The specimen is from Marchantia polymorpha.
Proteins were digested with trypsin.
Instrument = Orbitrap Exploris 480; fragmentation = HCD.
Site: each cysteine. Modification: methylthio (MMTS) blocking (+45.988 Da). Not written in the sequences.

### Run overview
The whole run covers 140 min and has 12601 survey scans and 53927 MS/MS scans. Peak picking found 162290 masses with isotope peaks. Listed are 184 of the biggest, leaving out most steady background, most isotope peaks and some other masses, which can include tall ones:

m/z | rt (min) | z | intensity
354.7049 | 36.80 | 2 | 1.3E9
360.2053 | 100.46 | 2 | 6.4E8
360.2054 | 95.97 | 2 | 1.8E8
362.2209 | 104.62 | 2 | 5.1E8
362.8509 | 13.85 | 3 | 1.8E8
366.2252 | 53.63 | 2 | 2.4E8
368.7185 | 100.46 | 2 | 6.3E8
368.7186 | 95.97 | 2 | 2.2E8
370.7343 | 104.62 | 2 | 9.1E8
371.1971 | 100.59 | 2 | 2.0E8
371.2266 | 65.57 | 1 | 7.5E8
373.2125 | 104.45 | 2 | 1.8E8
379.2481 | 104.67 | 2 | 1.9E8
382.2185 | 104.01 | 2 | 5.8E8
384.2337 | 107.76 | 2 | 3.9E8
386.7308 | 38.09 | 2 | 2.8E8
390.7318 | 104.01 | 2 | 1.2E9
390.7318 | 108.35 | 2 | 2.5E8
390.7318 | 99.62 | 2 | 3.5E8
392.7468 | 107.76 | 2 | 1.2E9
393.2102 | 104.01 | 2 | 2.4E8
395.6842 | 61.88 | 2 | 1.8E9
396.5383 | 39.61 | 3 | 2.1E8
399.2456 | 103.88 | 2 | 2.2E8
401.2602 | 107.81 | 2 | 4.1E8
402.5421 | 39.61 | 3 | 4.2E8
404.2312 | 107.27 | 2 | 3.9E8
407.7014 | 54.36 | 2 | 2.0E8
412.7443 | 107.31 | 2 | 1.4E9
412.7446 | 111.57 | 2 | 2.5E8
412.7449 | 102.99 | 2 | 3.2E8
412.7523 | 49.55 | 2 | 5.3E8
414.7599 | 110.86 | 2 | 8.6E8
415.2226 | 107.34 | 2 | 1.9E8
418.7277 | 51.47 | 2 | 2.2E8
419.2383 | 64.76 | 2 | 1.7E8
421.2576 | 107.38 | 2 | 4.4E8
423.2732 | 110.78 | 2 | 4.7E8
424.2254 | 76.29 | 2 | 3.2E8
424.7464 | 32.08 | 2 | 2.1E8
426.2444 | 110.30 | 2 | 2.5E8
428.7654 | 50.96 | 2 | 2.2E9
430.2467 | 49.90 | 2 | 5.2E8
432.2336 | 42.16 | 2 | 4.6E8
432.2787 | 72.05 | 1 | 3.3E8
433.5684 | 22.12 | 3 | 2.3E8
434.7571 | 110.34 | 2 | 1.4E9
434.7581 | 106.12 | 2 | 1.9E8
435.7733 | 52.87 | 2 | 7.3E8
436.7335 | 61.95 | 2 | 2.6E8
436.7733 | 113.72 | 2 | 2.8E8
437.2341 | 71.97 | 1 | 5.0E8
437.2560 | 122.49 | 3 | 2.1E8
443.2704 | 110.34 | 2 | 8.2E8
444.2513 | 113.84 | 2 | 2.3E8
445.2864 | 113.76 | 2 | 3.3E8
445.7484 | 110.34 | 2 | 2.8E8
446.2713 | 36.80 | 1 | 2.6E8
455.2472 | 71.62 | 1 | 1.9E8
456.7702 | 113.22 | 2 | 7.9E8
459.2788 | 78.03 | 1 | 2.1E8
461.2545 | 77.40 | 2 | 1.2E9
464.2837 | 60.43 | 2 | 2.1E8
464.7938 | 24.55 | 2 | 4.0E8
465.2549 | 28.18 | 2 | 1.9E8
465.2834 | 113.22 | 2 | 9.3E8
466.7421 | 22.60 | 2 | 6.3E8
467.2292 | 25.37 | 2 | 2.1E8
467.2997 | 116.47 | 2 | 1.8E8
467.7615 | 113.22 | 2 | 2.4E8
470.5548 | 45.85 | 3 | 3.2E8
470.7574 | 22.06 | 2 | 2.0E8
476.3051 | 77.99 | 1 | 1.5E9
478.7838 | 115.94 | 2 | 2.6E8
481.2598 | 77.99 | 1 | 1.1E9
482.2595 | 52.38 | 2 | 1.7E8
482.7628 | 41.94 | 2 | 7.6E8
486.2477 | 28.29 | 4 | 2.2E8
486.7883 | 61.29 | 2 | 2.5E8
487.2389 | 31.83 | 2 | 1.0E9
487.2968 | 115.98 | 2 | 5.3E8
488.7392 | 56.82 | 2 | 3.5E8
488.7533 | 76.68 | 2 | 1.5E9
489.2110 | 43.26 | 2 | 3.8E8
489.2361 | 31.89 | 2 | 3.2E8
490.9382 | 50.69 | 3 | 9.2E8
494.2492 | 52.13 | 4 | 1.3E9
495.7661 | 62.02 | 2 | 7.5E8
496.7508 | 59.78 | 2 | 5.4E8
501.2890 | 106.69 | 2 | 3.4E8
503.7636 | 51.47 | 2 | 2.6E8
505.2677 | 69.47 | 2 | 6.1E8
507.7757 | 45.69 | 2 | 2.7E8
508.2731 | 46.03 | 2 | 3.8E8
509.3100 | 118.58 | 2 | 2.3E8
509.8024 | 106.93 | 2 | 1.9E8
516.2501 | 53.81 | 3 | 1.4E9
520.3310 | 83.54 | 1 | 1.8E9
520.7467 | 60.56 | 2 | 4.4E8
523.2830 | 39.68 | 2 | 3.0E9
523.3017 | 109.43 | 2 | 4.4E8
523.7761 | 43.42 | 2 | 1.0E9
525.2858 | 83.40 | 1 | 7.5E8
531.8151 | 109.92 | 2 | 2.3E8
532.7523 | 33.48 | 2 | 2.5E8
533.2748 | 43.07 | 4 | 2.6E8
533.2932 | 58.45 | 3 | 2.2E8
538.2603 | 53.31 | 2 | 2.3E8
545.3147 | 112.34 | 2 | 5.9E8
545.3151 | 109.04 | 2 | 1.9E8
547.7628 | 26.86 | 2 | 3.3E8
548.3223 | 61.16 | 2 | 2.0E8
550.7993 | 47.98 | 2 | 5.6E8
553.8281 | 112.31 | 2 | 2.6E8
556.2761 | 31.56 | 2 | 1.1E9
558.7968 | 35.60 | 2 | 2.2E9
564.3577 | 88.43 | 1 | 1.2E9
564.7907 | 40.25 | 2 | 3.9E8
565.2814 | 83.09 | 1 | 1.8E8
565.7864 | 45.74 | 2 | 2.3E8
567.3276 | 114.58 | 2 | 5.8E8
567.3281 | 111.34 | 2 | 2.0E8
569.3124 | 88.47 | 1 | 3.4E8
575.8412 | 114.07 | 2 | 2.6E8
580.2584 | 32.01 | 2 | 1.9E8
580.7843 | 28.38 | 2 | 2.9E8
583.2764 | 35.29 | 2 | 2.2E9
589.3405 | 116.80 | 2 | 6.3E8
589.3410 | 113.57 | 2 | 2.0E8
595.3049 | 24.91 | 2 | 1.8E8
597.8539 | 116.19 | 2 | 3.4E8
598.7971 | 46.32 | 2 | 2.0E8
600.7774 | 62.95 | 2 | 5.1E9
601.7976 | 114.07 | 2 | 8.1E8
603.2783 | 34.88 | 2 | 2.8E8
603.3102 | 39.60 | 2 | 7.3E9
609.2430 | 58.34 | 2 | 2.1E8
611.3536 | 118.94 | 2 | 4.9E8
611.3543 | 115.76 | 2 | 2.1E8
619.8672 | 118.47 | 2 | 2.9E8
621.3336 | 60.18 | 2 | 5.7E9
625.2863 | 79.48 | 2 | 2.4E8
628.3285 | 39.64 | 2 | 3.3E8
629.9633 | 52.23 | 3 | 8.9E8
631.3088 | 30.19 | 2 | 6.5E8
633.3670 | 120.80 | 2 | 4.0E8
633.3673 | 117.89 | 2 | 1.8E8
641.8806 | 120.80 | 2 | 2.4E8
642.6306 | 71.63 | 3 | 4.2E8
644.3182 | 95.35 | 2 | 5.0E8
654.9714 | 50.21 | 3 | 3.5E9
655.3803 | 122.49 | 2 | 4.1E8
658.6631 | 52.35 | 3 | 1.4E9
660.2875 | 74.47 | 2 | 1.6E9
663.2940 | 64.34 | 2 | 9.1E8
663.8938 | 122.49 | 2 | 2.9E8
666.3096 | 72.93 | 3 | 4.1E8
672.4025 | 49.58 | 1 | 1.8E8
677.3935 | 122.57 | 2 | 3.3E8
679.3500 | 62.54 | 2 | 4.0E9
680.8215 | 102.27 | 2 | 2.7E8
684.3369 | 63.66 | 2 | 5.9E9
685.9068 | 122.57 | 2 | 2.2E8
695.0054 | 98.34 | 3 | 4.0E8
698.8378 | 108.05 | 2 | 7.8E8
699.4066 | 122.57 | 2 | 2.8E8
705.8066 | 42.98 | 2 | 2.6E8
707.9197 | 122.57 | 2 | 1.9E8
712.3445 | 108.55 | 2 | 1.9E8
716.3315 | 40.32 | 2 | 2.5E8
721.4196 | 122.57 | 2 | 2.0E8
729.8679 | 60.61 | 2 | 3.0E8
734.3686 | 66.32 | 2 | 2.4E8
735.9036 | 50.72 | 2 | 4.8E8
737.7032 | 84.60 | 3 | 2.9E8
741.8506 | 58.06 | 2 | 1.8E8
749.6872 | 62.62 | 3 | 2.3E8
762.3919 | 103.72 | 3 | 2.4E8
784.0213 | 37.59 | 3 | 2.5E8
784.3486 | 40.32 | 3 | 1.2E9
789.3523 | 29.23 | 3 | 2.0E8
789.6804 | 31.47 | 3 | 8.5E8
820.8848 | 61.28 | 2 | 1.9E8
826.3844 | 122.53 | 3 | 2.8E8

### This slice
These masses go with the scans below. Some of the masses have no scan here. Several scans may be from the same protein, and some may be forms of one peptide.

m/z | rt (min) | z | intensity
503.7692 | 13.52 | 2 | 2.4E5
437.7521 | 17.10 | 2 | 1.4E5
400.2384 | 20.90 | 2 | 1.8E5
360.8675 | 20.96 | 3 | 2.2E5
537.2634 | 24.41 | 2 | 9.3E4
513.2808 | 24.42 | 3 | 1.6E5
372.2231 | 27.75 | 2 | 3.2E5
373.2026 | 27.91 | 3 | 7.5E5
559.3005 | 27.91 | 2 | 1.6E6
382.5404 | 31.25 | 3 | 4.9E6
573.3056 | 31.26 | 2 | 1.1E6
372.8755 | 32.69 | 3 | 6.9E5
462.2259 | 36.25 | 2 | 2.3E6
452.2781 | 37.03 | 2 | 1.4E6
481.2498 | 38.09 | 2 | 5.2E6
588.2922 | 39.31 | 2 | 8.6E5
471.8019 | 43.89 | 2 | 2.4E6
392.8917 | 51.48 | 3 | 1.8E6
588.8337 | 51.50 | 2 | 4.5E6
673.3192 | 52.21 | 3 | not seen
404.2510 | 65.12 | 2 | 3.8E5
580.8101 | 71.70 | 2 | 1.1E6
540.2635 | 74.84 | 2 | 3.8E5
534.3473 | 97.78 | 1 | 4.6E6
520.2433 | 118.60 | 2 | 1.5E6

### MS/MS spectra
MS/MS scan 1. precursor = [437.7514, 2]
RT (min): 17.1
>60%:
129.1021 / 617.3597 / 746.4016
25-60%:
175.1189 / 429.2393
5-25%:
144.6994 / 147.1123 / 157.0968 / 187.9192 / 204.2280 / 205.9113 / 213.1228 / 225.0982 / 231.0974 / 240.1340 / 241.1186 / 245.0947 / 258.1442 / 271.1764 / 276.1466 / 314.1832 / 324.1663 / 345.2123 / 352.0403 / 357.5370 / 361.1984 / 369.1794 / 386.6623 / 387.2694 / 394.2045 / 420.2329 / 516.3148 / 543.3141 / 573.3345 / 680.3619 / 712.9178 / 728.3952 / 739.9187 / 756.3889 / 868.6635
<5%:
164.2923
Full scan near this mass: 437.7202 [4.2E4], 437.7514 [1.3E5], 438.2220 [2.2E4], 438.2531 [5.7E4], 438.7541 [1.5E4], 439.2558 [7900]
Identified fragments: y1 at 175.12, y3 at 387.27, y4 at 516.31, y5 at 617.36, y6 at 746.40, b2 at 258.14, y2-17 at 271.18, y6-18 at 728.40, b2-18 at 240.13, b2-17 at 241.12, precursor-17^2 at 429.24, int(ET) at 231.10
Best hit: KETEVLR (confident)

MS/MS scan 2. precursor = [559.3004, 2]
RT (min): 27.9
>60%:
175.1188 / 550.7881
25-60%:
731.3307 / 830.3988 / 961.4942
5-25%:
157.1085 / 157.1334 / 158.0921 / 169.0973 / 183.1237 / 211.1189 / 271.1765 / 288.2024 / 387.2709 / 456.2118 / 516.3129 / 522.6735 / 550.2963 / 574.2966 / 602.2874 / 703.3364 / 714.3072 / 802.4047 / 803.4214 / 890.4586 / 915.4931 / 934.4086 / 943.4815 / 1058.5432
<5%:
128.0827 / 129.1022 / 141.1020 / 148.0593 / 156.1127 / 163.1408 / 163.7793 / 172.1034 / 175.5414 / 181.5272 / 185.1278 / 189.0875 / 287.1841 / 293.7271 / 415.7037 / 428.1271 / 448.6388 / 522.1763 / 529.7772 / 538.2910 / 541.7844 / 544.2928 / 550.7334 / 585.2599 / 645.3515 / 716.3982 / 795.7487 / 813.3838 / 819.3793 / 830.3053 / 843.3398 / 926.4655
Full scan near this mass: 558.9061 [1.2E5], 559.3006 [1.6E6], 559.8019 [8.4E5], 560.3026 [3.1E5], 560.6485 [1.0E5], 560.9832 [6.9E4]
Identified fragments: y1 at 175.12, y2 at 288.20, y3 at 387.27, y4 at 516.31, y5 at 645.35, y6 at 716.40, y7 at 803.42, y8 at 890.46, y9 at 961.49, b6 at 602.29, b7 at 731.33, b8 at 830.40, b8^2 at 415.70, b9 at 943.48, y1-18 at 157.11, y1-17 at 158.09, y2-17 at 271.18, b2-17 at 211.12, b6-17 at 585.26, b7-17 at 714.31, a3 at 287.18, a6 at 574.30, a7 at 703.34, a8 at 802.40, a9 at 915.49, precursor-18^2 at 550.30, precursor-17^2 at 550.79
Best hit: RASSAEEVLR (confident)

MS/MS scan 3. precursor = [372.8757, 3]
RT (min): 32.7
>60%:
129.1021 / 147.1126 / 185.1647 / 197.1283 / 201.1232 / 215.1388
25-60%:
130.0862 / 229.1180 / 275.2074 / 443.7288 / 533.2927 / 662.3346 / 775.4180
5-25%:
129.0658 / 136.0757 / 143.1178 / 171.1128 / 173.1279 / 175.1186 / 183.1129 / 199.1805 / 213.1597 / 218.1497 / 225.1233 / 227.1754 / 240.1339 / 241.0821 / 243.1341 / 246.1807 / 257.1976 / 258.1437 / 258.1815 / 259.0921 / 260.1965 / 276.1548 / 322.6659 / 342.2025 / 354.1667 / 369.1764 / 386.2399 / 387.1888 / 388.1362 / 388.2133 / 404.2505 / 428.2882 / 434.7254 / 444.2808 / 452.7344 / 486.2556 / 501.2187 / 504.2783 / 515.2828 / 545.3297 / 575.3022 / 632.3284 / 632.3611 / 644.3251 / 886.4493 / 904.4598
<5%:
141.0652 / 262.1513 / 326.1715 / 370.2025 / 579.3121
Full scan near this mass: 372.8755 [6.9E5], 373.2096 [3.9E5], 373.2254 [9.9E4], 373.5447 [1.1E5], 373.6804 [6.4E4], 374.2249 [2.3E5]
Identified fragments: y1 at 147.11, y2 at 275.21, y3 at 404.25, y4 at 533.29, y5 at 662.33, y6 at 775.42, y6^2 at 388.21, y7 at 904.46, y7^2 at 452.73, b2 at 213.16, b3 at 342.20, y1-18 at 129.10, y1-17 at 130.09, y2-18 at 257.20, y2-17 at 258.18, y3-18 at 386.24, y4-18 at 515.28, y4-18^2 at 258.14, y5-18 at 644.33, y5-18^2 at 322.67, y7-18 at 886.45, y7-18^2 at 443.73, a2 at 185.16, int(VE-28) at 201.12, int(EL-28) at 215.14, int(EL-18) at 225.12, int(VE) at 229.12, int(EE-18) at 241.08, int(EL) at 243.13, int(EE) at 259.09, int(EEK-18) at 369.18, int(EEK) at 387.19, int(EEE) at 388.14, int(ELEE) at 501.22
Best hit: LVELEEEKK (confident)

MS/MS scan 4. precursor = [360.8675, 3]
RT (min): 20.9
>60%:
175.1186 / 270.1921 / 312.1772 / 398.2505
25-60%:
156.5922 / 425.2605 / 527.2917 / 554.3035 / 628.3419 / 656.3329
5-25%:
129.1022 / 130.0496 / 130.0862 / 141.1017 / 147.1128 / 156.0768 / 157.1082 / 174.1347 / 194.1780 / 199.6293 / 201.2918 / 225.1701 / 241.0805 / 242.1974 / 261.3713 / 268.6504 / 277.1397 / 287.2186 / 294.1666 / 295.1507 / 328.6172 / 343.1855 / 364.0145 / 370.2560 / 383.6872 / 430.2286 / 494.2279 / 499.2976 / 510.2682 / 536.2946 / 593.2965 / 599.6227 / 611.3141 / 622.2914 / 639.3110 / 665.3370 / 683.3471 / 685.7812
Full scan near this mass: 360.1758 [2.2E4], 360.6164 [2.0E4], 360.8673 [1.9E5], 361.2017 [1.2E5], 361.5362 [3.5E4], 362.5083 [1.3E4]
Identified fragments: y1 at 175.12, y2 at 312.18, y2^2 at 156.59, y3 at 425.26, y4 at 554.30, y5 at 683.35, b2 at 270.19, b3 at 398.25, b3^2 at 199.63, b4 at 527.29, b5 at 656.33, y1-18 at 157.11, y2-18 at 294.17, y2-17 at 295.15, y4-18 at 536.29, y4-18^2 at 268.65, y5-18 at 665.34, b4-17 at 510.27, b5-17 at 639.31, a2 at 242.20, a3 at 370.26, a4 at 499.30, a5 at 628.34
Best hit: RLQEEIHR (confident)

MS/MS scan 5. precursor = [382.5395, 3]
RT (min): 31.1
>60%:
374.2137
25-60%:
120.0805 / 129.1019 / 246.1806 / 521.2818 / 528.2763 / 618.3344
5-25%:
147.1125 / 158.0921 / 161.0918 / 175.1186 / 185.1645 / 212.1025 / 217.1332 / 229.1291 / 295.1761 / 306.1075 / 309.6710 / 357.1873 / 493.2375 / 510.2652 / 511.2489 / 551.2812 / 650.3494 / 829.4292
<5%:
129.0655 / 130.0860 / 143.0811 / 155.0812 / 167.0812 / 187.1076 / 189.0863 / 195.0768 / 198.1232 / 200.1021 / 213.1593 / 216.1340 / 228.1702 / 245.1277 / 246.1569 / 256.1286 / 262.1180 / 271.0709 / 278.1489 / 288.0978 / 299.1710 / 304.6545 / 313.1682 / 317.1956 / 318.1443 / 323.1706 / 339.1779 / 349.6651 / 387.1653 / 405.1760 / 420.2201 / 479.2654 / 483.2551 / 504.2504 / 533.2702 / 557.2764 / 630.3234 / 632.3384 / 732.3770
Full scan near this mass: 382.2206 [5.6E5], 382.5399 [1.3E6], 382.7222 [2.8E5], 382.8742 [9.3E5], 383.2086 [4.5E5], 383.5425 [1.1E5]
Identified fragments: y1 at 175.12, y2 at 246.16, y3 at 317.20, y4 at 374.21, y5 at 521.28, y6 at 618.33, y6^2 at 309.67, y7 at 732.38, y9^2 at 479.27, b2 at 189.09, b5 at 528.28, b6^2 at 313.17, y1-17 at 158.09, y2-17 at 229.13, y4-17 at 357.19, y5-17 at 504.25, b3-18 at 299.17, b5-18 at 510.27, b5-17 at 511.25, b5-17^2 at 256.13, b6-17^2 at 304.65, a2 at 161.09, int(GA) at 129.07, int(AA) at 143.08, int(SK-18) at 198.12, int(GAA) at 200.10, int(PN) at 212.10, int(SK) at 216.13, int(PF-28) at 217.13, int(PF) at 245.13, immonium F at 120.08
Best hit: TSKPNPFGAAR (confident)

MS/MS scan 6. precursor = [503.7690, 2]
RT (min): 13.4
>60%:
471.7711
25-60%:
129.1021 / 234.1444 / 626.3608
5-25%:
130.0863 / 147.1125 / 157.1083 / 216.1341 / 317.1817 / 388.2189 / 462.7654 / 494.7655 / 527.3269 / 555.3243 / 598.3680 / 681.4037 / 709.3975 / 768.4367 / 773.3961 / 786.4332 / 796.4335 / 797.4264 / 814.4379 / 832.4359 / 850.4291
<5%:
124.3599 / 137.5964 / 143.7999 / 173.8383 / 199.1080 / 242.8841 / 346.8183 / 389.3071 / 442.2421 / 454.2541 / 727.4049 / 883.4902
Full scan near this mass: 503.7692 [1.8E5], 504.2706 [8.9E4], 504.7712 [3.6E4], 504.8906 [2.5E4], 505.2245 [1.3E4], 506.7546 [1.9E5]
Identified fragments: y1 at 147.11, y2 at 234.14, y8 at 850.43, b4 at 442.24, b5 at 555.32, b6 at 626.36, b7 at 773.40, y1-18 at 129.10, y1-17 at 130.09, y2-18 at 216.13, y3-64 at 317.18, y4-64 at 388.22, y8-64 at 786.43, b7-64 at 709.40, b8-64 at 796.43, a5 at 527.33, a6 at 598.37, precursor-64^2 at 471.77, precursor-18^2 at 494.77
Best hit: RPTSIAM(+15.99)SK (probable)

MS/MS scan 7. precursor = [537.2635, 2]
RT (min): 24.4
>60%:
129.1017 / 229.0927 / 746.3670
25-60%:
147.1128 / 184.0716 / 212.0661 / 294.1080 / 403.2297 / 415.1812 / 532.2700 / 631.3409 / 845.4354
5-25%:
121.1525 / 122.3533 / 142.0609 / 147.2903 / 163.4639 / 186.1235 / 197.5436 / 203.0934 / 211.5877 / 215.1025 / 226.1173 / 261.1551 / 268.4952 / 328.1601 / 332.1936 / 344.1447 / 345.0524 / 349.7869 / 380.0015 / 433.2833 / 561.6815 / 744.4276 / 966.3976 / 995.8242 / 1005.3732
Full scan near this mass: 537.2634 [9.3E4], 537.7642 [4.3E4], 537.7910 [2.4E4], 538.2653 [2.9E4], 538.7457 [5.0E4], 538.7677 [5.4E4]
Identified fragments: y1 at 147.11, y2 at 261.16, y3 at 332.19, y4 at 403.23, y5 at 532.27, y6 at 631.34, y7 at 746.37, y8 at 845.44, b2 at 229.09, b3 at 328.16, y1-18 at 129.10, b2-17 at 212.07, int(VD) at 215.10, int(DVE) at 344.14, int(DVEA) at 415.18
Best hit: NNVDVEAANK (confident)

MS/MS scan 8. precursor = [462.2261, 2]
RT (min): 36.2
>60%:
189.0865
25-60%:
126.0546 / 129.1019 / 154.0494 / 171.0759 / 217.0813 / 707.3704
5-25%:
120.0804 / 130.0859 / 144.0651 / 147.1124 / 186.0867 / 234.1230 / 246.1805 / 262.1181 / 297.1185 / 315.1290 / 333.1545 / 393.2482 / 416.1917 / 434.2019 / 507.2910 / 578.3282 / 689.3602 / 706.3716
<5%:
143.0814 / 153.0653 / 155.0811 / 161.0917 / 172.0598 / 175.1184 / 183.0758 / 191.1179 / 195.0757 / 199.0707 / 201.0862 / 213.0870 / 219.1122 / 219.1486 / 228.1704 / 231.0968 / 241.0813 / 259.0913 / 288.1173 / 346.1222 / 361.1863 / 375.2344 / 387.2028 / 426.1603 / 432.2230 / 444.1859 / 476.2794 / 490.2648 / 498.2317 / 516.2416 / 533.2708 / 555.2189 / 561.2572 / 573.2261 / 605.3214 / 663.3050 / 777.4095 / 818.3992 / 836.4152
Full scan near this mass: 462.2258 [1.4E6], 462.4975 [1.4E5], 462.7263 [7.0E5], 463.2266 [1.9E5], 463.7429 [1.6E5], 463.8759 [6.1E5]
Identified fragments: y1 at 147.11, y2 at 246.18, y3 at 393.25, y4 at 507.29, y5 at 578.33, y6 at 707.37, y7 at 836.42, b2 at 217.08, b3 at 346.12, y1-18 at 129.10, y1-17 at 130.09, y2-18 at 228.17, y4-17 at 490.26, y6-18 at 689.36, y7-18 at 818.40, b2-18 at 199.07, a2 at 189.09, int(EA-18) at 183.08, int(AN) at 186.09, int(EA) at 201.09, int(EE-28) at 231.10, int(NF-28) at 234.12, int(EE-18) at 241.08, int(EE) at 259.09, int(NF) at 262.12, int(EAN-18) at 297.12, int(EAN) at 315.13, int(ANF) at 333.15, int(NFV) at 361.19, int(ANFV) at 432.22, immonium F at 120.08
Best hit: SEEANFVK (confident)

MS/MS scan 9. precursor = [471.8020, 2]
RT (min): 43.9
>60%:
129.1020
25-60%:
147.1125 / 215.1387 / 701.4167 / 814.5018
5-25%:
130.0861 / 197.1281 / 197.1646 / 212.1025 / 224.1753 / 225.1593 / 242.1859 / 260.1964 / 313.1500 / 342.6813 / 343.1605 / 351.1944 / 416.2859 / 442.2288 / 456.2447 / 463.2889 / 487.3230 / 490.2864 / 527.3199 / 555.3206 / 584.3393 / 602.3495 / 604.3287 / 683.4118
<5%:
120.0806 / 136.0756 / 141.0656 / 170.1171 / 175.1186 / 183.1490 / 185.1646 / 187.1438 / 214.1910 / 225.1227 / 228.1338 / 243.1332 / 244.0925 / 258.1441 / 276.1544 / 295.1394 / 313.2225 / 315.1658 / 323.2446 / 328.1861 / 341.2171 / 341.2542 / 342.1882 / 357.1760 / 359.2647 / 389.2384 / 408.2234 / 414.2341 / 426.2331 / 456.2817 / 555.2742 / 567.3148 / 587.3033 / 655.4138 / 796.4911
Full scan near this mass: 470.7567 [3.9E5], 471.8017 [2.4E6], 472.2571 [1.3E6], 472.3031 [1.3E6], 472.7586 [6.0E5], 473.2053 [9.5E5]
Identified fragments: y1 at 147.11, y2 at 260.20, y3 at 359.26, y4 at 416.29, y5 at 487.32, y6 at 602.35, y7 at 701.42, y8 at 814.50, b2 at 242.19, b3 at 341.25, b4 at 456.28, b5 at 527.32, b6 at 584.34, b7 at 683.41, b8 at 796.49, y1-18 at 129.10, y1-17 at 130.09, b2-18 at 224.18, b2-17 at 225.16, b3-18 at 323.24, b6-17 at 567.31, a2 at 214.19, a7 at 655.41, precursor-17^2 at 463.29, int(AGV) at 228.13, int(DAG) at 244.09, int(LVD) at 328.19, int(AGVL) at 341.22, int(VDAG) at 343.16
Best hit: KLVDAGVLK (confident)

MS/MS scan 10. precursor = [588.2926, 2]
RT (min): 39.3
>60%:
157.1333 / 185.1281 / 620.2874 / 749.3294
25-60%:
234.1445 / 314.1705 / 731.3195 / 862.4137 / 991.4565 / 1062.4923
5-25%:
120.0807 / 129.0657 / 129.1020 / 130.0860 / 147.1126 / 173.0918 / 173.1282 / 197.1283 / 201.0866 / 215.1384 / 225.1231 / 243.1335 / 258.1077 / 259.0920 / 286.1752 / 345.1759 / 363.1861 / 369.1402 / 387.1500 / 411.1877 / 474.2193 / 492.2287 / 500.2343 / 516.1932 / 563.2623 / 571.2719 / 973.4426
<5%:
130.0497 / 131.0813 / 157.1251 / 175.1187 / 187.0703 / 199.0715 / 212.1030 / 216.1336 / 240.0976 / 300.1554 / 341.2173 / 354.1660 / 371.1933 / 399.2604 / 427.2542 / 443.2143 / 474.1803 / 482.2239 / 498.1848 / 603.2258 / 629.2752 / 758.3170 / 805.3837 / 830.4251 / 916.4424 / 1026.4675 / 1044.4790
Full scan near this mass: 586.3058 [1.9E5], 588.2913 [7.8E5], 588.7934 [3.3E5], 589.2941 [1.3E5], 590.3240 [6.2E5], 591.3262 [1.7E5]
Identified fragments: y1 at 147.11, y2 at 234.14, y3 at 363.19, y4 at 492.23, y5 at 563.26, y6 at 620.29, y7 at 749.33, y8 at 862.41, y9 at 991.46, y10 at 1062.49, b2 at 185.13, b3 at 314.17, b4 at 427.25, y1-18 at 129.10, y1-17 at 130.09, y2-18 at 216.13, y3-18 at 345.18, y4-18 at 474.22, y7-18 at 731.32, y9-18 at 973.44, y10-18 at 1044.48, a2 at 157.13, a3 at 286.18, a4 at 399.26, int(GA) at 129.07, int(AE-28) at 173.09, int(EG) at 187.07, int(AE) at 201.09, int(EI-28) at 215.14, int(EI-18) at 225.12, int(EGA-18) at 240.10, int(EI) at 243.13, int(EGA) at 258.11, int(EE) at 259.09, int(IEG) at 300.16, int(IEGA) at 371.19, int(EGAE) at 387.15, int(AEIE) at 443.21
Best hit: IAEIEGAEESK (confident)

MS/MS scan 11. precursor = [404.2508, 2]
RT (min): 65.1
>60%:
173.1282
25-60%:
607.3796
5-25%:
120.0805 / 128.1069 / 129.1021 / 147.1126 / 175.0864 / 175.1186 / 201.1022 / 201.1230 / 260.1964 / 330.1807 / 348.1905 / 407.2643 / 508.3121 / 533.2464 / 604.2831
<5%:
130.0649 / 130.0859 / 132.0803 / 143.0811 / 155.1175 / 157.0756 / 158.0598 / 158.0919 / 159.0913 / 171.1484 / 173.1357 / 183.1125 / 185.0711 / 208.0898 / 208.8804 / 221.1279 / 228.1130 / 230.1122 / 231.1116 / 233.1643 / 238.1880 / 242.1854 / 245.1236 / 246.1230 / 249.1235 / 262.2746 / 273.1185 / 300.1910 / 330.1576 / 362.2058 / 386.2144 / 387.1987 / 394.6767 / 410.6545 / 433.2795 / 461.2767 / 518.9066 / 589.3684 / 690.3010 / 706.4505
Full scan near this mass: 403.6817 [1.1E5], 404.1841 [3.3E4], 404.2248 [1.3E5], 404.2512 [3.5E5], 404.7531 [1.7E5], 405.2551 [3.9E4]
Identified fragments: y1 at 147.11, y2 at 260.20, y3 at 407.26, y4 at 508.31, y5 at 607.38, y6 at 706.45, b2 at 201.12, b3 at 300.19, y1-18 at 129.10, y1-17 at 130.09, y2-18 at 242.19, y5-18 at 589.37, b2-18 at 183.11, a2 at 173.13, int(TF-28) at 221.13, int(TF-18) at 231.11, int(TF) at 249.12, int(VTF-18) at 330.18, int(VTF) at 348.19, int(TFL) at 362.21, int(VTFL) at 461.28, immonium F at 120.08
Best hit: TVVTFLK (confident)

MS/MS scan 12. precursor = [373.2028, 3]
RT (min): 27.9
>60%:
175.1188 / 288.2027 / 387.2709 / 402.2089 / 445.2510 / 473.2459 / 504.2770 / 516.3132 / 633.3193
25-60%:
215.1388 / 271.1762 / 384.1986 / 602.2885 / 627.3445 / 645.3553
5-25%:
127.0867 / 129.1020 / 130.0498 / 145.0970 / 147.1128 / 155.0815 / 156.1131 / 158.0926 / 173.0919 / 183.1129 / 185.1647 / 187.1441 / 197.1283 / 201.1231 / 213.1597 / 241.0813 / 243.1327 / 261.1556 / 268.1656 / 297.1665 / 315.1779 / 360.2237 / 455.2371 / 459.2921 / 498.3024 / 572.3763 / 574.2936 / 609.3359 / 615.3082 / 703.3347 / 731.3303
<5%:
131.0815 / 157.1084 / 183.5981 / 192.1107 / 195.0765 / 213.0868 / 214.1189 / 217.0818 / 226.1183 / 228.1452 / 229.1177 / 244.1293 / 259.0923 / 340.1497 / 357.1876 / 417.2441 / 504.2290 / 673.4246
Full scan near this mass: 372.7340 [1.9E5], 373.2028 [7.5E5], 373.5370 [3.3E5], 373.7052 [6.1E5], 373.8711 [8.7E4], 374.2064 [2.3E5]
The same neutral mass as scan 2, in a different charge state and at about the same time. Shared peaks include that scan's b6, b7, y1, y2, y3, y4 and y5.
Identified fragments: y1 at 175.12, y2 at 288.20, y3 at 387.27, y4 at 516.31, y5 at 645.36, b2 at 228.15, b3 at 315.18, b3^2 at 158.09, b4 at 402.21, b5 at 473.25, b6 at 602.29, b7 at 731.33, y1-18 at 157.11, y2-17 at 271.18, y4-18 at 498.30, y5-18 at 627.34, b3-18 at 297.17, b4-18 at 384.20, b5-18 at 455.24, a5 at 445.25, a6 at 574.29, a7 at 703.33, int(VL-28) at 185.16, int(EV-28) at 201.12, int(VL) at 213.16, int(EV) at 229.12, int(EE-18) at 241.08, int(EE) at 259.09
Best hit: RASSAEEVLR (confident)

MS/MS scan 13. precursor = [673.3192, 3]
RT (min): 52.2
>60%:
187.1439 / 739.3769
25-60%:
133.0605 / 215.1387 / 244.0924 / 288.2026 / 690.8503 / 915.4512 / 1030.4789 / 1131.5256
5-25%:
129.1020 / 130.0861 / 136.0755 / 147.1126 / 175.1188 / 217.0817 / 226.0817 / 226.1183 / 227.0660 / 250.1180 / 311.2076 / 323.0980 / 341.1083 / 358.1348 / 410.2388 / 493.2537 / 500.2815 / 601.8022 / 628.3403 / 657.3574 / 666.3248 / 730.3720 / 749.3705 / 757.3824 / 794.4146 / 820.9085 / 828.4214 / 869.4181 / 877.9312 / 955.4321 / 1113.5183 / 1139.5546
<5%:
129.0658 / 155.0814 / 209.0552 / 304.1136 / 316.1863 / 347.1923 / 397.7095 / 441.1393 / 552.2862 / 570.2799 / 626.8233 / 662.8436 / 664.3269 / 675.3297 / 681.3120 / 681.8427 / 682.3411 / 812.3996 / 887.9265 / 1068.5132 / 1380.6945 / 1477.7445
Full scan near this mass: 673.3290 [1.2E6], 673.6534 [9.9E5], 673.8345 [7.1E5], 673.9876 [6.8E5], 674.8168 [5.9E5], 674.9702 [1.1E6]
Identified fragments: -
Best hit: none found
A peptide near this m/z would explain some peaks: TLTDSAEQPDLR [z=2] - y1 at 175.12, b2 at 215.14, y2 at 288.20, b3 at 316.19, y4 at 500.28, y5 at 628.34, y6 at 757.38, y7 at 828.42, y8 at 915.45, y9 at 1030.48, y10 at 1131.53

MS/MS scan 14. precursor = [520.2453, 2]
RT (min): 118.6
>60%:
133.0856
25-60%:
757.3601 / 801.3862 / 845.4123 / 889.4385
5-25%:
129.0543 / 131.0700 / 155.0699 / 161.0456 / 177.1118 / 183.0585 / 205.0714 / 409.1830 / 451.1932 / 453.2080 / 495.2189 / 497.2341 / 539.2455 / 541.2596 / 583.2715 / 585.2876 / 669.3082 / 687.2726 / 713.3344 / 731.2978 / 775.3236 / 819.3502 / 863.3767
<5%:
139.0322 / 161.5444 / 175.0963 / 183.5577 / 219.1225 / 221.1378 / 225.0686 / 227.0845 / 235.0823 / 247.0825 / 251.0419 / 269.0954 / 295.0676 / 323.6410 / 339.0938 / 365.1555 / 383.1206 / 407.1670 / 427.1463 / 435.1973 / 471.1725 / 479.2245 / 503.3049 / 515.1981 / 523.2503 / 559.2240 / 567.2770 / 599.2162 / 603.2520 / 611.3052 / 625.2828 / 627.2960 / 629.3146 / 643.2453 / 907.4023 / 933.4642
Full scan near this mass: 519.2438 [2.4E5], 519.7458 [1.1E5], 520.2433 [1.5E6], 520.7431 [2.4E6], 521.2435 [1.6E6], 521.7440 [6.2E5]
Identified fragments: -
Best hit: unidentified

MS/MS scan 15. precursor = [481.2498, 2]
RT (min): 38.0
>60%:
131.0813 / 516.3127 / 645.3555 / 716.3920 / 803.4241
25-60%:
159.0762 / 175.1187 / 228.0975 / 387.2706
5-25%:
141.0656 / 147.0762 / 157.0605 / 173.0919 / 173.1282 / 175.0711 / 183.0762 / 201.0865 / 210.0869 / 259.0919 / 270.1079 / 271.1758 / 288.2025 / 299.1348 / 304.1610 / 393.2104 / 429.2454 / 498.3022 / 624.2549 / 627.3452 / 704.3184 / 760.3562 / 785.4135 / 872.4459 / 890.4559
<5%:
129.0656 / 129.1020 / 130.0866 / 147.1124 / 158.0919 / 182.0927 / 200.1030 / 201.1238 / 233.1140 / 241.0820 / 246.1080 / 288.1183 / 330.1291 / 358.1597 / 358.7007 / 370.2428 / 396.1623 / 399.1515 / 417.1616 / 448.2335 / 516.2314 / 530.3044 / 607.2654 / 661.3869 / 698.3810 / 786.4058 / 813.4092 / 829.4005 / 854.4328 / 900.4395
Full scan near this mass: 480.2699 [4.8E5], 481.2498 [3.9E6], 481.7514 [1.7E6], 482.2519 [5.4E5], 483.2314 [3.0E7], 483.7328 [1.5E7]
Against scan 2, the neutral mass is about 156.10 Da lighter. Shared peaks include scan 2's y1, y2, y3, y4, y5, y6, y7 and y8.
Identified fragments: y1 at 175.12, y2 at 288.20, y3 at 387.27, y4 at 516.31, y5 at 645.36, y6 at 716.39, y6^2 at 358.70, y7 at 803.42, y8 at 890.46, b2 at 159.08, b3 at 246.11, y1-17 at 158.09, y2-17 at 271.18, y3-17 at 370.24, y4-18 at 498.30, y5-18 at 627.35, y6-18 at 698.38, y7-18 at 785.41, y7-18^2 at 393.21, y8-18 at 872.45, b2-18 at 141.07, b3-18 at 228.10, b4-18 at 299.13, a2 at 131.08, int(SS-28) at 147.08, int(SS-18) at 157.06, int(AE-28) at 173.09, int(SS) at 175.07, int(AE-18) at 183.08, int(AE) at 201.09, int(EE-18) at 241.08, int(EE) at 259.09, int(SAE-18) at 270.11, int(SAE) at 288.12, int(AEE) at 330.13, int(EEV) at 358.16, int(SAEE) at 417.16
Best hit: ASSAEEVLR (confident)
Likely co-fragmented peptide: HGNSPMLPSTDER [z=3] - y2 at 304.16, b4 at 396.16, y5 at 607.27, b6 at 624.25, y6 at 704.32

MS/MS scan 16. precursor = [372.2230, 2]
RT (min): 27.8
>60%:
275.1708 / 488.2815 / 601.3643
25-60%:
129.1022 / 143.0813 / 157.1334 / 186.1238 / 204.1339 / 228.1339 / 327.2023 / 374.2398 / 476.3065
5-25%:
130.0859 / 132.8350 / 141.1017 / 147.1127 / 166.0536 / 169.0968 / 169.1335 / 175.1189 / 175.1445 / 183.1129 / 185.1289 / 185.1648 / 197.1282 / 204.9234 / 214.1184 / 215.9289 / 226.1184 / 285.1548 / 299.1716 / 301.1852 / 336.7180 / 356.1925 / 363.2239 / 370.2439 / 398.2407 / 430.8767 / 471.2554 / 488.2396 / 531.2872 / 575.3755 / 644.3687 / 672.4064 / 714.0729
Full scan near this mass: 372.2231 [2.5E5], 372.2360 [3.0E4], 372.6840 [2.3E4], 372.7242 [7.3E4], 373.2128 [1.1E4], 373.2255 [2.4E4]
Identified fragments: y1 at 147.11, y2 at 204.13, y3 at 275.17, y4 at 374.24, y5 at 488.28, y6 at 601.36, y6^2 at 301.19, y7 at 672.41, b2 at 143.08, y1-18 at 129.10, y1-17 at 130.09, y2-18 at 186.12, y5-17 at 471.26, int(AL-28) at 157.13, int(AL) at 185.13, int(NV) at 214.12, int(LN) at 228.13, int(NVA) at 285.15, int(ALN) at 299.17, int(LNV) at 327.20, int(ALNV) at 398.24
Best hit: AALNVAGK (confident)

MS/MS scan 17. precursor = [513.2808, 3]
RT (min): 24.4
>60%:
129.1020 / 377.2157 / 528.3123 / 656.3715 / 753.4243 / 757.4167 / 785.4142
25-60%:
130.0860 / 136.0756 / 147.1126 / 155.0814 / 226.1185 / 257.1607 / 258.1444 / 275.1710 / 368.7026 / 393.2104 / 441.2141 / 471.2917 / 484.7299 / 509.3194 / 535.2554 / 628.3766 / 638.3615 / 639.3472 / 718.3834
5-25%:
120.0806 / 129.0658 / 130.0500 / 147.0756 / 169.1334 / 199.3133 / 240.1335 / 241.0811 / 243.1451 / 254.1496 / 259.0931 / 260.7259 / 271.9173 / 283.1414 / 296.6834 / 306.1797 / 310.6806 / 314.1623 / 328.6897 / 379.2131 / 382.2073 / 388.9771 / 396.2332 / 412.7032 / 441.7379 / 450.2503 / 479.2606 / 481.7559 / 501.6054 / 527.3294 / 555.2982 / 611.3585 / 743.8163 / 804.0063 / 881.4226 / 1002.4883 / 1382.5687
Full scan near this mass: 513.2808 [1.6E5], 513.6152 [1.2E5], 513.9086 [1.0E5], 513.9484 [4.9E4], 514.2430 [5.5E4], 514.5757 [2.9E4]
Identified fragments: y1 at 147.11, y2 at 275.17, y4 at 471.29, y5 at 528.31, y7 at 753.42, y7^2 at 377.22, b4 at 527.33, b5 at 656.37, b5^2 at 328.69, b6 at 785.41, b6^2 at 393.21, b7^2 at 441.74, y1-18 at 129.10, y1-17 at 130.09, y2-18 at 257.16, y2-17 at 258.14, y7-17^2 at 368.70, b4-18 at 509.32, b5-18 at 638.36, b5-17 at 639.35, a5 at 628.38, a6 at 757.42, int(GP) at 155.08, int(PQ) at 226.12, int(EE-18) at 241.08, int(GPV) at 254.15, int(EE) at 259.09, int(PQG) at 283.14, int(QGPV) at 382.21, int(PQGPV) at 479.26
Best hit: RKLEEEPQGPVQK (confident)

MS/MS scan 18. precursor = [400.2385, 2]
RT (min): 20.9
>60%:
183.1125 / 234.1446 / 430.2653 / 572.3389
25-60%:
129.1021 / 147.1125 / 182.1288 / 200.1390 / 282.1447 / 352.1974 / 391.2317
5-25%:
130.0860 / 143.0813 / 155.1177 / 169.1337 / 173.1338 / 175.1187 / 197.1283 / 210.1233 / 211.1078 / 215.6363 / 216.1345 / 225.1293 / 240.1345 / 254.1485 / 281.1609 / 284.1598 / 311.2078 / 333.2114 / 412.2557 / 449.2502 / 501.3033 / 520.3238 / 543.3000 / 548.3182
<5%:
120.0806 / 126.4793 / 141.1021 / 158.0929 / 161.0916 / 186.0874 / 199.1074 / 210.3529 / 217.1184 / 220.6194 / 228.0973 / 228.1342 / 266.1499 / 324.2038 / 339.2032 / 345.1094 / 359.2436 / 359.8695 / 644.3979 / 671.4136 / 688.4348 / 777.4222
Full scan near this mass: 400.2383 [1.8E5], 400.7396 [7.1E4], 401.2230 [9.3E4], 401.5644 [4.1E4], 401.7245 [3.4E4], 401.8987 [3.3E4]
Identified fragments: y1 at 147.11, y2 at 234.14, y3 at 333.21, y4 at 430.27, y4^2 at 215.64, y5 at 501.30, y6 at 572.34, y7 at 671.41, b2 at 228.13, y1-18 at 129.10, y1-17 at 130.09, y2-18 at 216.13, y2-17 at 217.12, y4-18 at 412.26, b2-18 at 210.12, b2-17 at 211.11, b3-18 at 281.16, b3-17 at 282.14, b4-18 at 352.20, b5-18 at 449.25, b6-18 at 548.32, a2 at 200.14, precursor-18^2 at 391.23, int(AA) at 143.08, int(PV-28) at 169.13, int(PV) at 197.13, int(AAP) at 240.13, int(PVS-18) at 266.15, int(PVS) at 284.16, int(VAAP) at 339.20
Best hit: QVAAPVSK (probable)

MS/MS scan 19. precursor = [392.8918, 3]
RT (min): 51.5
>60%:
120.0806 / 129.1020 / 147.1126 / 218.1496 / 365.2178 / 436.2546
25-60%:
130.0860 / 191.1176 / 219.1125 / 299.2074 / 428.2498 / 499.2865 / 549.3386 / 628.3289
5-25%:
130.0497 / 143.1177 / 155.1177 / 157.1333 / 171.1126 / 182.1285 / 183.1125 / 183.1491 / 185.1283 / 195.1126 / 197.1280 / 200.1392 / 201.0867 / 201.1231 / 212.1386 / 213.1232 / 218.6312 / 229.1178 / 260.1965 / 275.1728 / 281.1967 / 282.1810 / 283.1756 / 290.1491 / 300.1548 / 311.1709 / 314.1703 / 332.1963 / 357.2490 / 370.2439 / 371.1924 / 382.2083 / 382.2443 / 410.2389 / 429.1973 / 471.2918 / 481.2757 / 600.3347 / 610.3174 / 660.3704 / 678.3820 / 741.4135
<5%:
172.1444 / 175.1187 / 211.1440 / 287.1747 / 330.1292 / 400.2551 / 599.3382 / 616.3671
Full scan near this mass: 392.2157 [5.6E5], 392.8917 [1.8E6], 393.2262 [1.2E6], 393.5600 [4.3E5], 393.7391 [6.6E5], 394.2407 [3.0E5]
Identified fragments: y1 at 147.11, y2 at 218.15, y3 at 365.22, y3^2 at 183.11, y4 at 436.25, y4^2 at 218.63, y5 at 549.34, y5^2 at 275.17, y6 at 678.38, b2 at 200.14, b3 at 299.21, b4 at 428.25, b5 at 499.29, b6 at 628.33, b7 at 741.41, y1-18 at 129.10, y1-17 at 130.09, y2-17 at 201.12, y6-18 at 660.37, b2-18 at 182.13, b3-18 at 281.20, b3-17 at 282.18, b4-18 at 410.24, b5-18 at 481.28, b6-18 at 610.32, a2 at 172.14, a4 at 400.26, a5 at 471.29, a6 at 600.33, int(AV-28) at 143.12, int(LA-28) at 157.13, int(AV) at 171.11, int(LA) at 185.13, int(AF-28) at 191.12, int(EA) at 201.09, int(AF) at 219.11, int(VE) at 229.12, int(AFA) at 290.15, int(AVE) at 300.15, int(AEL) at 314.17, int(EAE) at 330.13, int(LAF) at 332.20, int(AVEA) at 371.19, int(VEAE) at 429.20, immonium F at 120.08
Best hit: KAVEAELAFAK (confident)

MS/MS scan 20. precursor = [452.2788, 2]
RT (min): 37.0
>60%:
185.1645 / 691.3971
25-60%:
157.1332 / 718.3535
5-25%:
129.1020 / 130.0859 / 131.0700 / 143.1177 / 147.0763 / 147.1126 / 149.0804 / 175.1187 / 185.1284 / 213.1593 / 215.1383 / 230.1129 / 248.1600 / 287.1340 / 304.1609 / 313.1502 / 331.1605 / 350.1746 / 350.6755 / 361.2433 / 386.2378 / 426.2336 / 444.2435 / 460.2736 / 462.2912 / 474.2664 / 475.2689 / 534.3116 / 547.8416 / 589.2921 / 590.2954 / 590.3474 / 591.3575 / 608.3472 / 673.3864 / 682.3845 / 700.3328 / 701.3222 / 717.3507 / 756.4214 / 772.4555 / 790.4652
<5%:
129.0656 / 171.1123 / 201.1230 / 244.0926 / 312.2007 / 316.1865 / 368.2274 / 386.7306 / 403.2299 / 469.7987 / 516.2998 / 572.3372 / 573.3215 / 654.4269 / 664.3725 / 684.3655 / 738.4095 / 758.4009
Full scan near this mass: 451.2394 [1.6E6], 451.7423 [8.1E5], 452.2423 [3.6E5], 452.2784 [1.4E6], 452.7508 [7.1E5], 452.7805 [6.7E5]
Identified fragments: y1 at 147.11, y2 at 248.16, y3 at 361.24, y4 at 462.29, y5 at 590.35, y6 at 691.40, y7 at 790.47, b2 at 213.16, y1-18 at 129.10, y1-17 at 130.09, y5-18 at 572.34, y5-17 at 573.32, y6-18 at 673.39, y7-18 at 772.46, y7-18^2 at 386.73, a2 at 185.16, int(VT) at 201.12, int(TL) at 215.14, int(TQ) at 230.11, int(TQT-18) at 313.15, int(TLT) at 316.19, int(TQT) at 331.16, int(TQTL) at 444.24
Best hit: LVTQTLTK (confident)

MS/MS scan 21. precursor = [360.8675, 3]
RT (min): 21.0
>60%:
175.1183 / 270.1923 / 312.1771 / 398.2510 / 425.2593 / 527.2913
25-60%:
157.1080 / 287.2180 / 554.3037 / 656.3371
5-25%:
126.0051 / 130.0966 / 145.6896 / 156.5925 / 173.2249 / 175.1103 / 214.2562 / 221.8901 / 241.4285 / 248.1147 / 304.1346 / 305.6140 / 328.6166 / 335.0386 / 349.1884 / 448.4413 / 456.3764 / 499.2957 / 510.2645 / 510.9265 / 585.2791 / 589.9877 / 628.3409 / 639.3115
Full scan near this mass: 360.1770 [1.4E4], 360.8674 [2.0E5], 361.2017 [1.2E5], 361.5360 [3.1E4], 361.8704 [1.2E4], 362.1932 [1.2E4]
Same precursor as scan 4 and at about the same time. The peaks in common include that scan's b3, b4, b5, y1, y2, y2^2, y3 and y4.
Identified fragments: y1 at 175.12, y2 at 312.18, y2^2 at 156.59, y3 at 425.26, y4 at 554.30, b2 at 270.19, b3 at 398.25, b4 at 527.29, b5 at 656.34, y1-18 at 157.11, b4-17 at 510.26, b5-17 at 639.31, a4 at 499.30, a5 at 628.34
Best hit: RLQEEIHR (confident)

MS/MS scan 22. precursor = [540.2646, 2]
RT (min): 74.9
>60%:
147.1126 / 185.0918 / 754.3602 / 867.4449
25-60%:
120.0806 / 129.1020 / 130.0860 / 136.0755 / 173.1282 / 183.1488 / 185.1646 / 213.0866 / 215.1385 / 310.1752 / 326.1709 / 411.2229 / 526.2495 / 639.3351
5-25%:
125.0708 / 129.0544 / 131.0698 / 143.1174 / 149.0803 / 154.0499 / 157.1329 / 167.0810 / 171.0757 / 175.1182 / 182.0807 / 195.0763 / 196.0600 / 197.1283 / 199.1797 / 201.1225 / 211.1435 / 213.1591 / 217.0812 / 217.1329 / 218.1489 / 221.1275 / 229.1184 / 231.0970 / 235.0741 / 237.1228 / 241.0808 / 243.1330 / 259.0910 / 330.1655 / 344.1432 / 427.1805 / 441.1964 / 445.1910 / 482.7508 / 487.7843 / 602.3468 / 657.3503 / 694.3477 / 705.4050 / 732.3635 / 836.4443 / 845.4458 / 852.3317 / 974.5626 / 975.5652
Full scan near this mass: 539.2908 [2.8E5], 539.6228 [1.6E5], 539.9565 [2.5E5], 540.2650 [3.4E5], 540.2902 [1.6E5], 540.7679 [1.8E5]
Identified fragments: y1 at 147.11, y2 at 310.18, y3 at 411.22, y4 at 526.25, y5 at 639.34, y6 at 754.36, y7 at 867.44, y8^2 at 482.75, b2 at 213.09, b3 at 326.17, b4 at 441.20, y1-18 at 129.10, y1-17 at 130.09, b2-18 at 195.08, a2 at 185.09, int(PL-28) at 183.15, int(LD-28) at 201.12, int(PL) at 211.14, int(DT) at 217.08, int(LD) at 229.12, int(IDT) at 330.17, int(DID) at 344.14, int(DIDT) at 445.19, immonium Y at 136.08
Best hit: DPLDIDTYK (confident)

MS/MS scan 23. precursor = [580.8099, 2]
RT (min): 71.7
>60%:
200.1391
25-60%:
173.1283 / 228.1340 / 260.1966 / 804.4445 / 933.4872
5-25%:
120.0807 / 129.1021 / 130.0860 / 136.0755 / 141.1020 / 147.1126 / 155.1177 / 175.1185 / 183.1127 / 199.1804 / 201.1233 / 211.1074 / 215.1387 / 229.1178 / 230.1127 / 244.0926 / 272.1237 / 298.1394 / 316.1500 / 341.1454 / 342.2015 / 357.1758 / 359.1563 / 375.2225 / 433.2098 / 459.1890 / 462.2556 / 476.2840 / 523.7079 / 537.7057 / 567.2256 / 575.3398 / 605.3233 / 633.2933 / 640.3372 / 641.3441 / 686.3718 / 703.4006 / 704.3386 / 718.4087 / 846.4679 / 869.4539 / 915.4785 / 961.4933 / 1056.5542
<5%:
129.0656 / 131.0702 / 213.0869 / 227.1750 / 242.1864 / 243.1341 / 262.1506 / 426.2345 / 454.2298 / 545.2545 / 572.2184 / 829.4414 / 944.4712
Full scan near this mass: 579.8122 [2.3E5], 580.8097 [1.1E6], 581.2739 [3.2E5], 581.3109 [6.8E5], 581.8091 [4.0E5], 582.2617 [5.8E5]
Identified fragments: y1 at 147.11, y2 at 260.20, y3 at 375.22, y4 at 462.26, y5 at 575.34, y6 at 703.40, y7 at 804.44, y8 at 933.49, b2 at 228.13, b3 at 357.18, y1-18 at 129.10, y1-17 at 130.09, y2-18 at 242.19, y6-17 at 686.37, y8-18 at 915.48, b2-17 at 211.11, a2 at 200.14, int(IS-28) at 173.13, int(IS-18) at 183.11, int(IS) at 201.12, int(LE-28) at 215.14, int(DL) at 229.12, int(TQ) at 230.11, int(LE) at 243.13, int(ISD-18) at 298.14, int(ISD) at 316.15, int(ETQ-18) at 341.15, int(ETQ) at 359.16
Best hit: NLETQISDLK (confident)

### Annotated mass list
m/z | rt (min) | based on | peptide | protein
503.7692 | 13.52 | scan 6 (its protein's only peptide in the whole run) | RPTSIAM(+15.99)SK | Translocon-associated protein subunit alpha (A0A176VUV7) (rests on one peptide)
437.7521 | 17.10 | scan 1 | KETEVLR | CCHC-type domain-containing protein (A0AAF6AKN3)
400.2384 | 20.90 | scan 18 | QVAAPVSK | glycerate dehydrogenase (A0A176WGK2)
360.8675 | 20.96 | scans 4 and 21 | RLQEEIHR | Kinesin motor domain-containing protein (A0AAF6ALA4)
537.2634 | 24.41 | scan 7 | NNVDVEAANK | glycerate dehydrogenase (A0A176WGK2)
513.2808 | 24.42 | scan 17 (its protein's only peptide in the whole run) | RKLEEEPQGPVQK | SUMO-activating enzyme subunit (A0A176WH66) (rests on one peptide)
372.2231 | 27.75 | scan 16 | AALNVAGK | glycerate dehydrogenase (A0A176WGK2)
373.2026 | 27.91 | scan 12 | RASSAEEVLR | glycerate dehydrogenase (A0A176WGK2)
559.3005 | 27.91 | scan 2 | RASSAEEVLR | glycerate dehydrogenase (A0A176WGK2)
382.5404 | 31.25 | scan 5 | TSKPNPFGAAR | CCHC-type domain-containing protein (A0AAF6AKN3)
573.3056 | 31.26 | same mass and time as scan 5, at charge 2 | TSKPNPFGAAR | CCHC-type domain-containing protein (A0AAF6AKN3)
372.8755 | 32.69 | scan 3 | LVELEEEKK | Kinesin motor domain-containing protein (A0AAF6ALA4)
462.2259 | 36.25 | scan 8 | SEEANFVK | ABC transporter domain-containing protein (A0A176VL38)
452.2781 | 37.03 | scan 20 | LVTQTLTK | PUM-HD domain-containing protein (A0AAF6BV46)
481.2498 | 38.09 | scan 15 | ASSAEEVLR | glycerate dehydrogenase (A0A176WGK2)
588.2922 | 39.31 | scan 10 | IAEIEGAEESK | CNH domain-containing protein (A0A176VFR1)
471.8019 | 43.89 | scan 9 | KLVDAGVLK | PUM-HD domain-containing protein (A0AAF6BV46)
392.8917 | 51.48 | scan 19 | KAVEAELAFAK | CCHC-type domain-containing protein (A0AAF6AKN3)
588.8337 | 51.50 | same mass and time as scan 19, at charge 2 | KAVEAELAFAK | CCHC-type domain-containing protein (A0AAF6AKN3)
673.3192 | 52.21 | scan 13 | unlabelled | -
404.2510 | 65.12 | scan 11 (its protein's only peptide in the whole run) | TVVTFLK | Serine hydrolase domain-containing protein (A0A176WCA1) (rests on one peptide)
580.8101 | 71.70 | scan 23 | NLETQISDLK | Kinesin motor domain-containing protein (A0AAF6ALA4)
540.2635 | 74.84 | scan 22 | DPLDIDTYK | RNA helicase (A0AAF6B2Z9)
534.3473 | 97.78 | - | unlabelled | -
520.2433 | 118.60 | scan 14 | unlabelled | -

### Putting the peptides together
- Scans 1, 5 and 19: 3 peptides of CCHC-type domain-containing protein (Mp_1g02250, A0AAF6AKN3). These scans cover residues 33-43, 56-62 and 84-94 of its 350 residues.
- Scans 2, 7, 12, 15, 16 and 18: 5 peptides of glycerate dehydrogenase (AXG93_3384s1960, A0A176WGK2). These scans cover residues 97-106, 280-289, 409-416 and 455-462 of its 463 residues.
- Scans 3, 4, 21 and 23: 3 peptides of Kinesin motor domain-containing protein (Mp_1g03990, A0AAF6ALA4). These scans cover residues 630-638, 675-684 and 706-713 of its 1119 residues.
- Scans 9 and 20: 2 peptides of PUM-HD domain-containing protein (Mp_7g01710, A0AAF6BV46). These scans cover residues 176-183 and 715-723 of its 729 residues.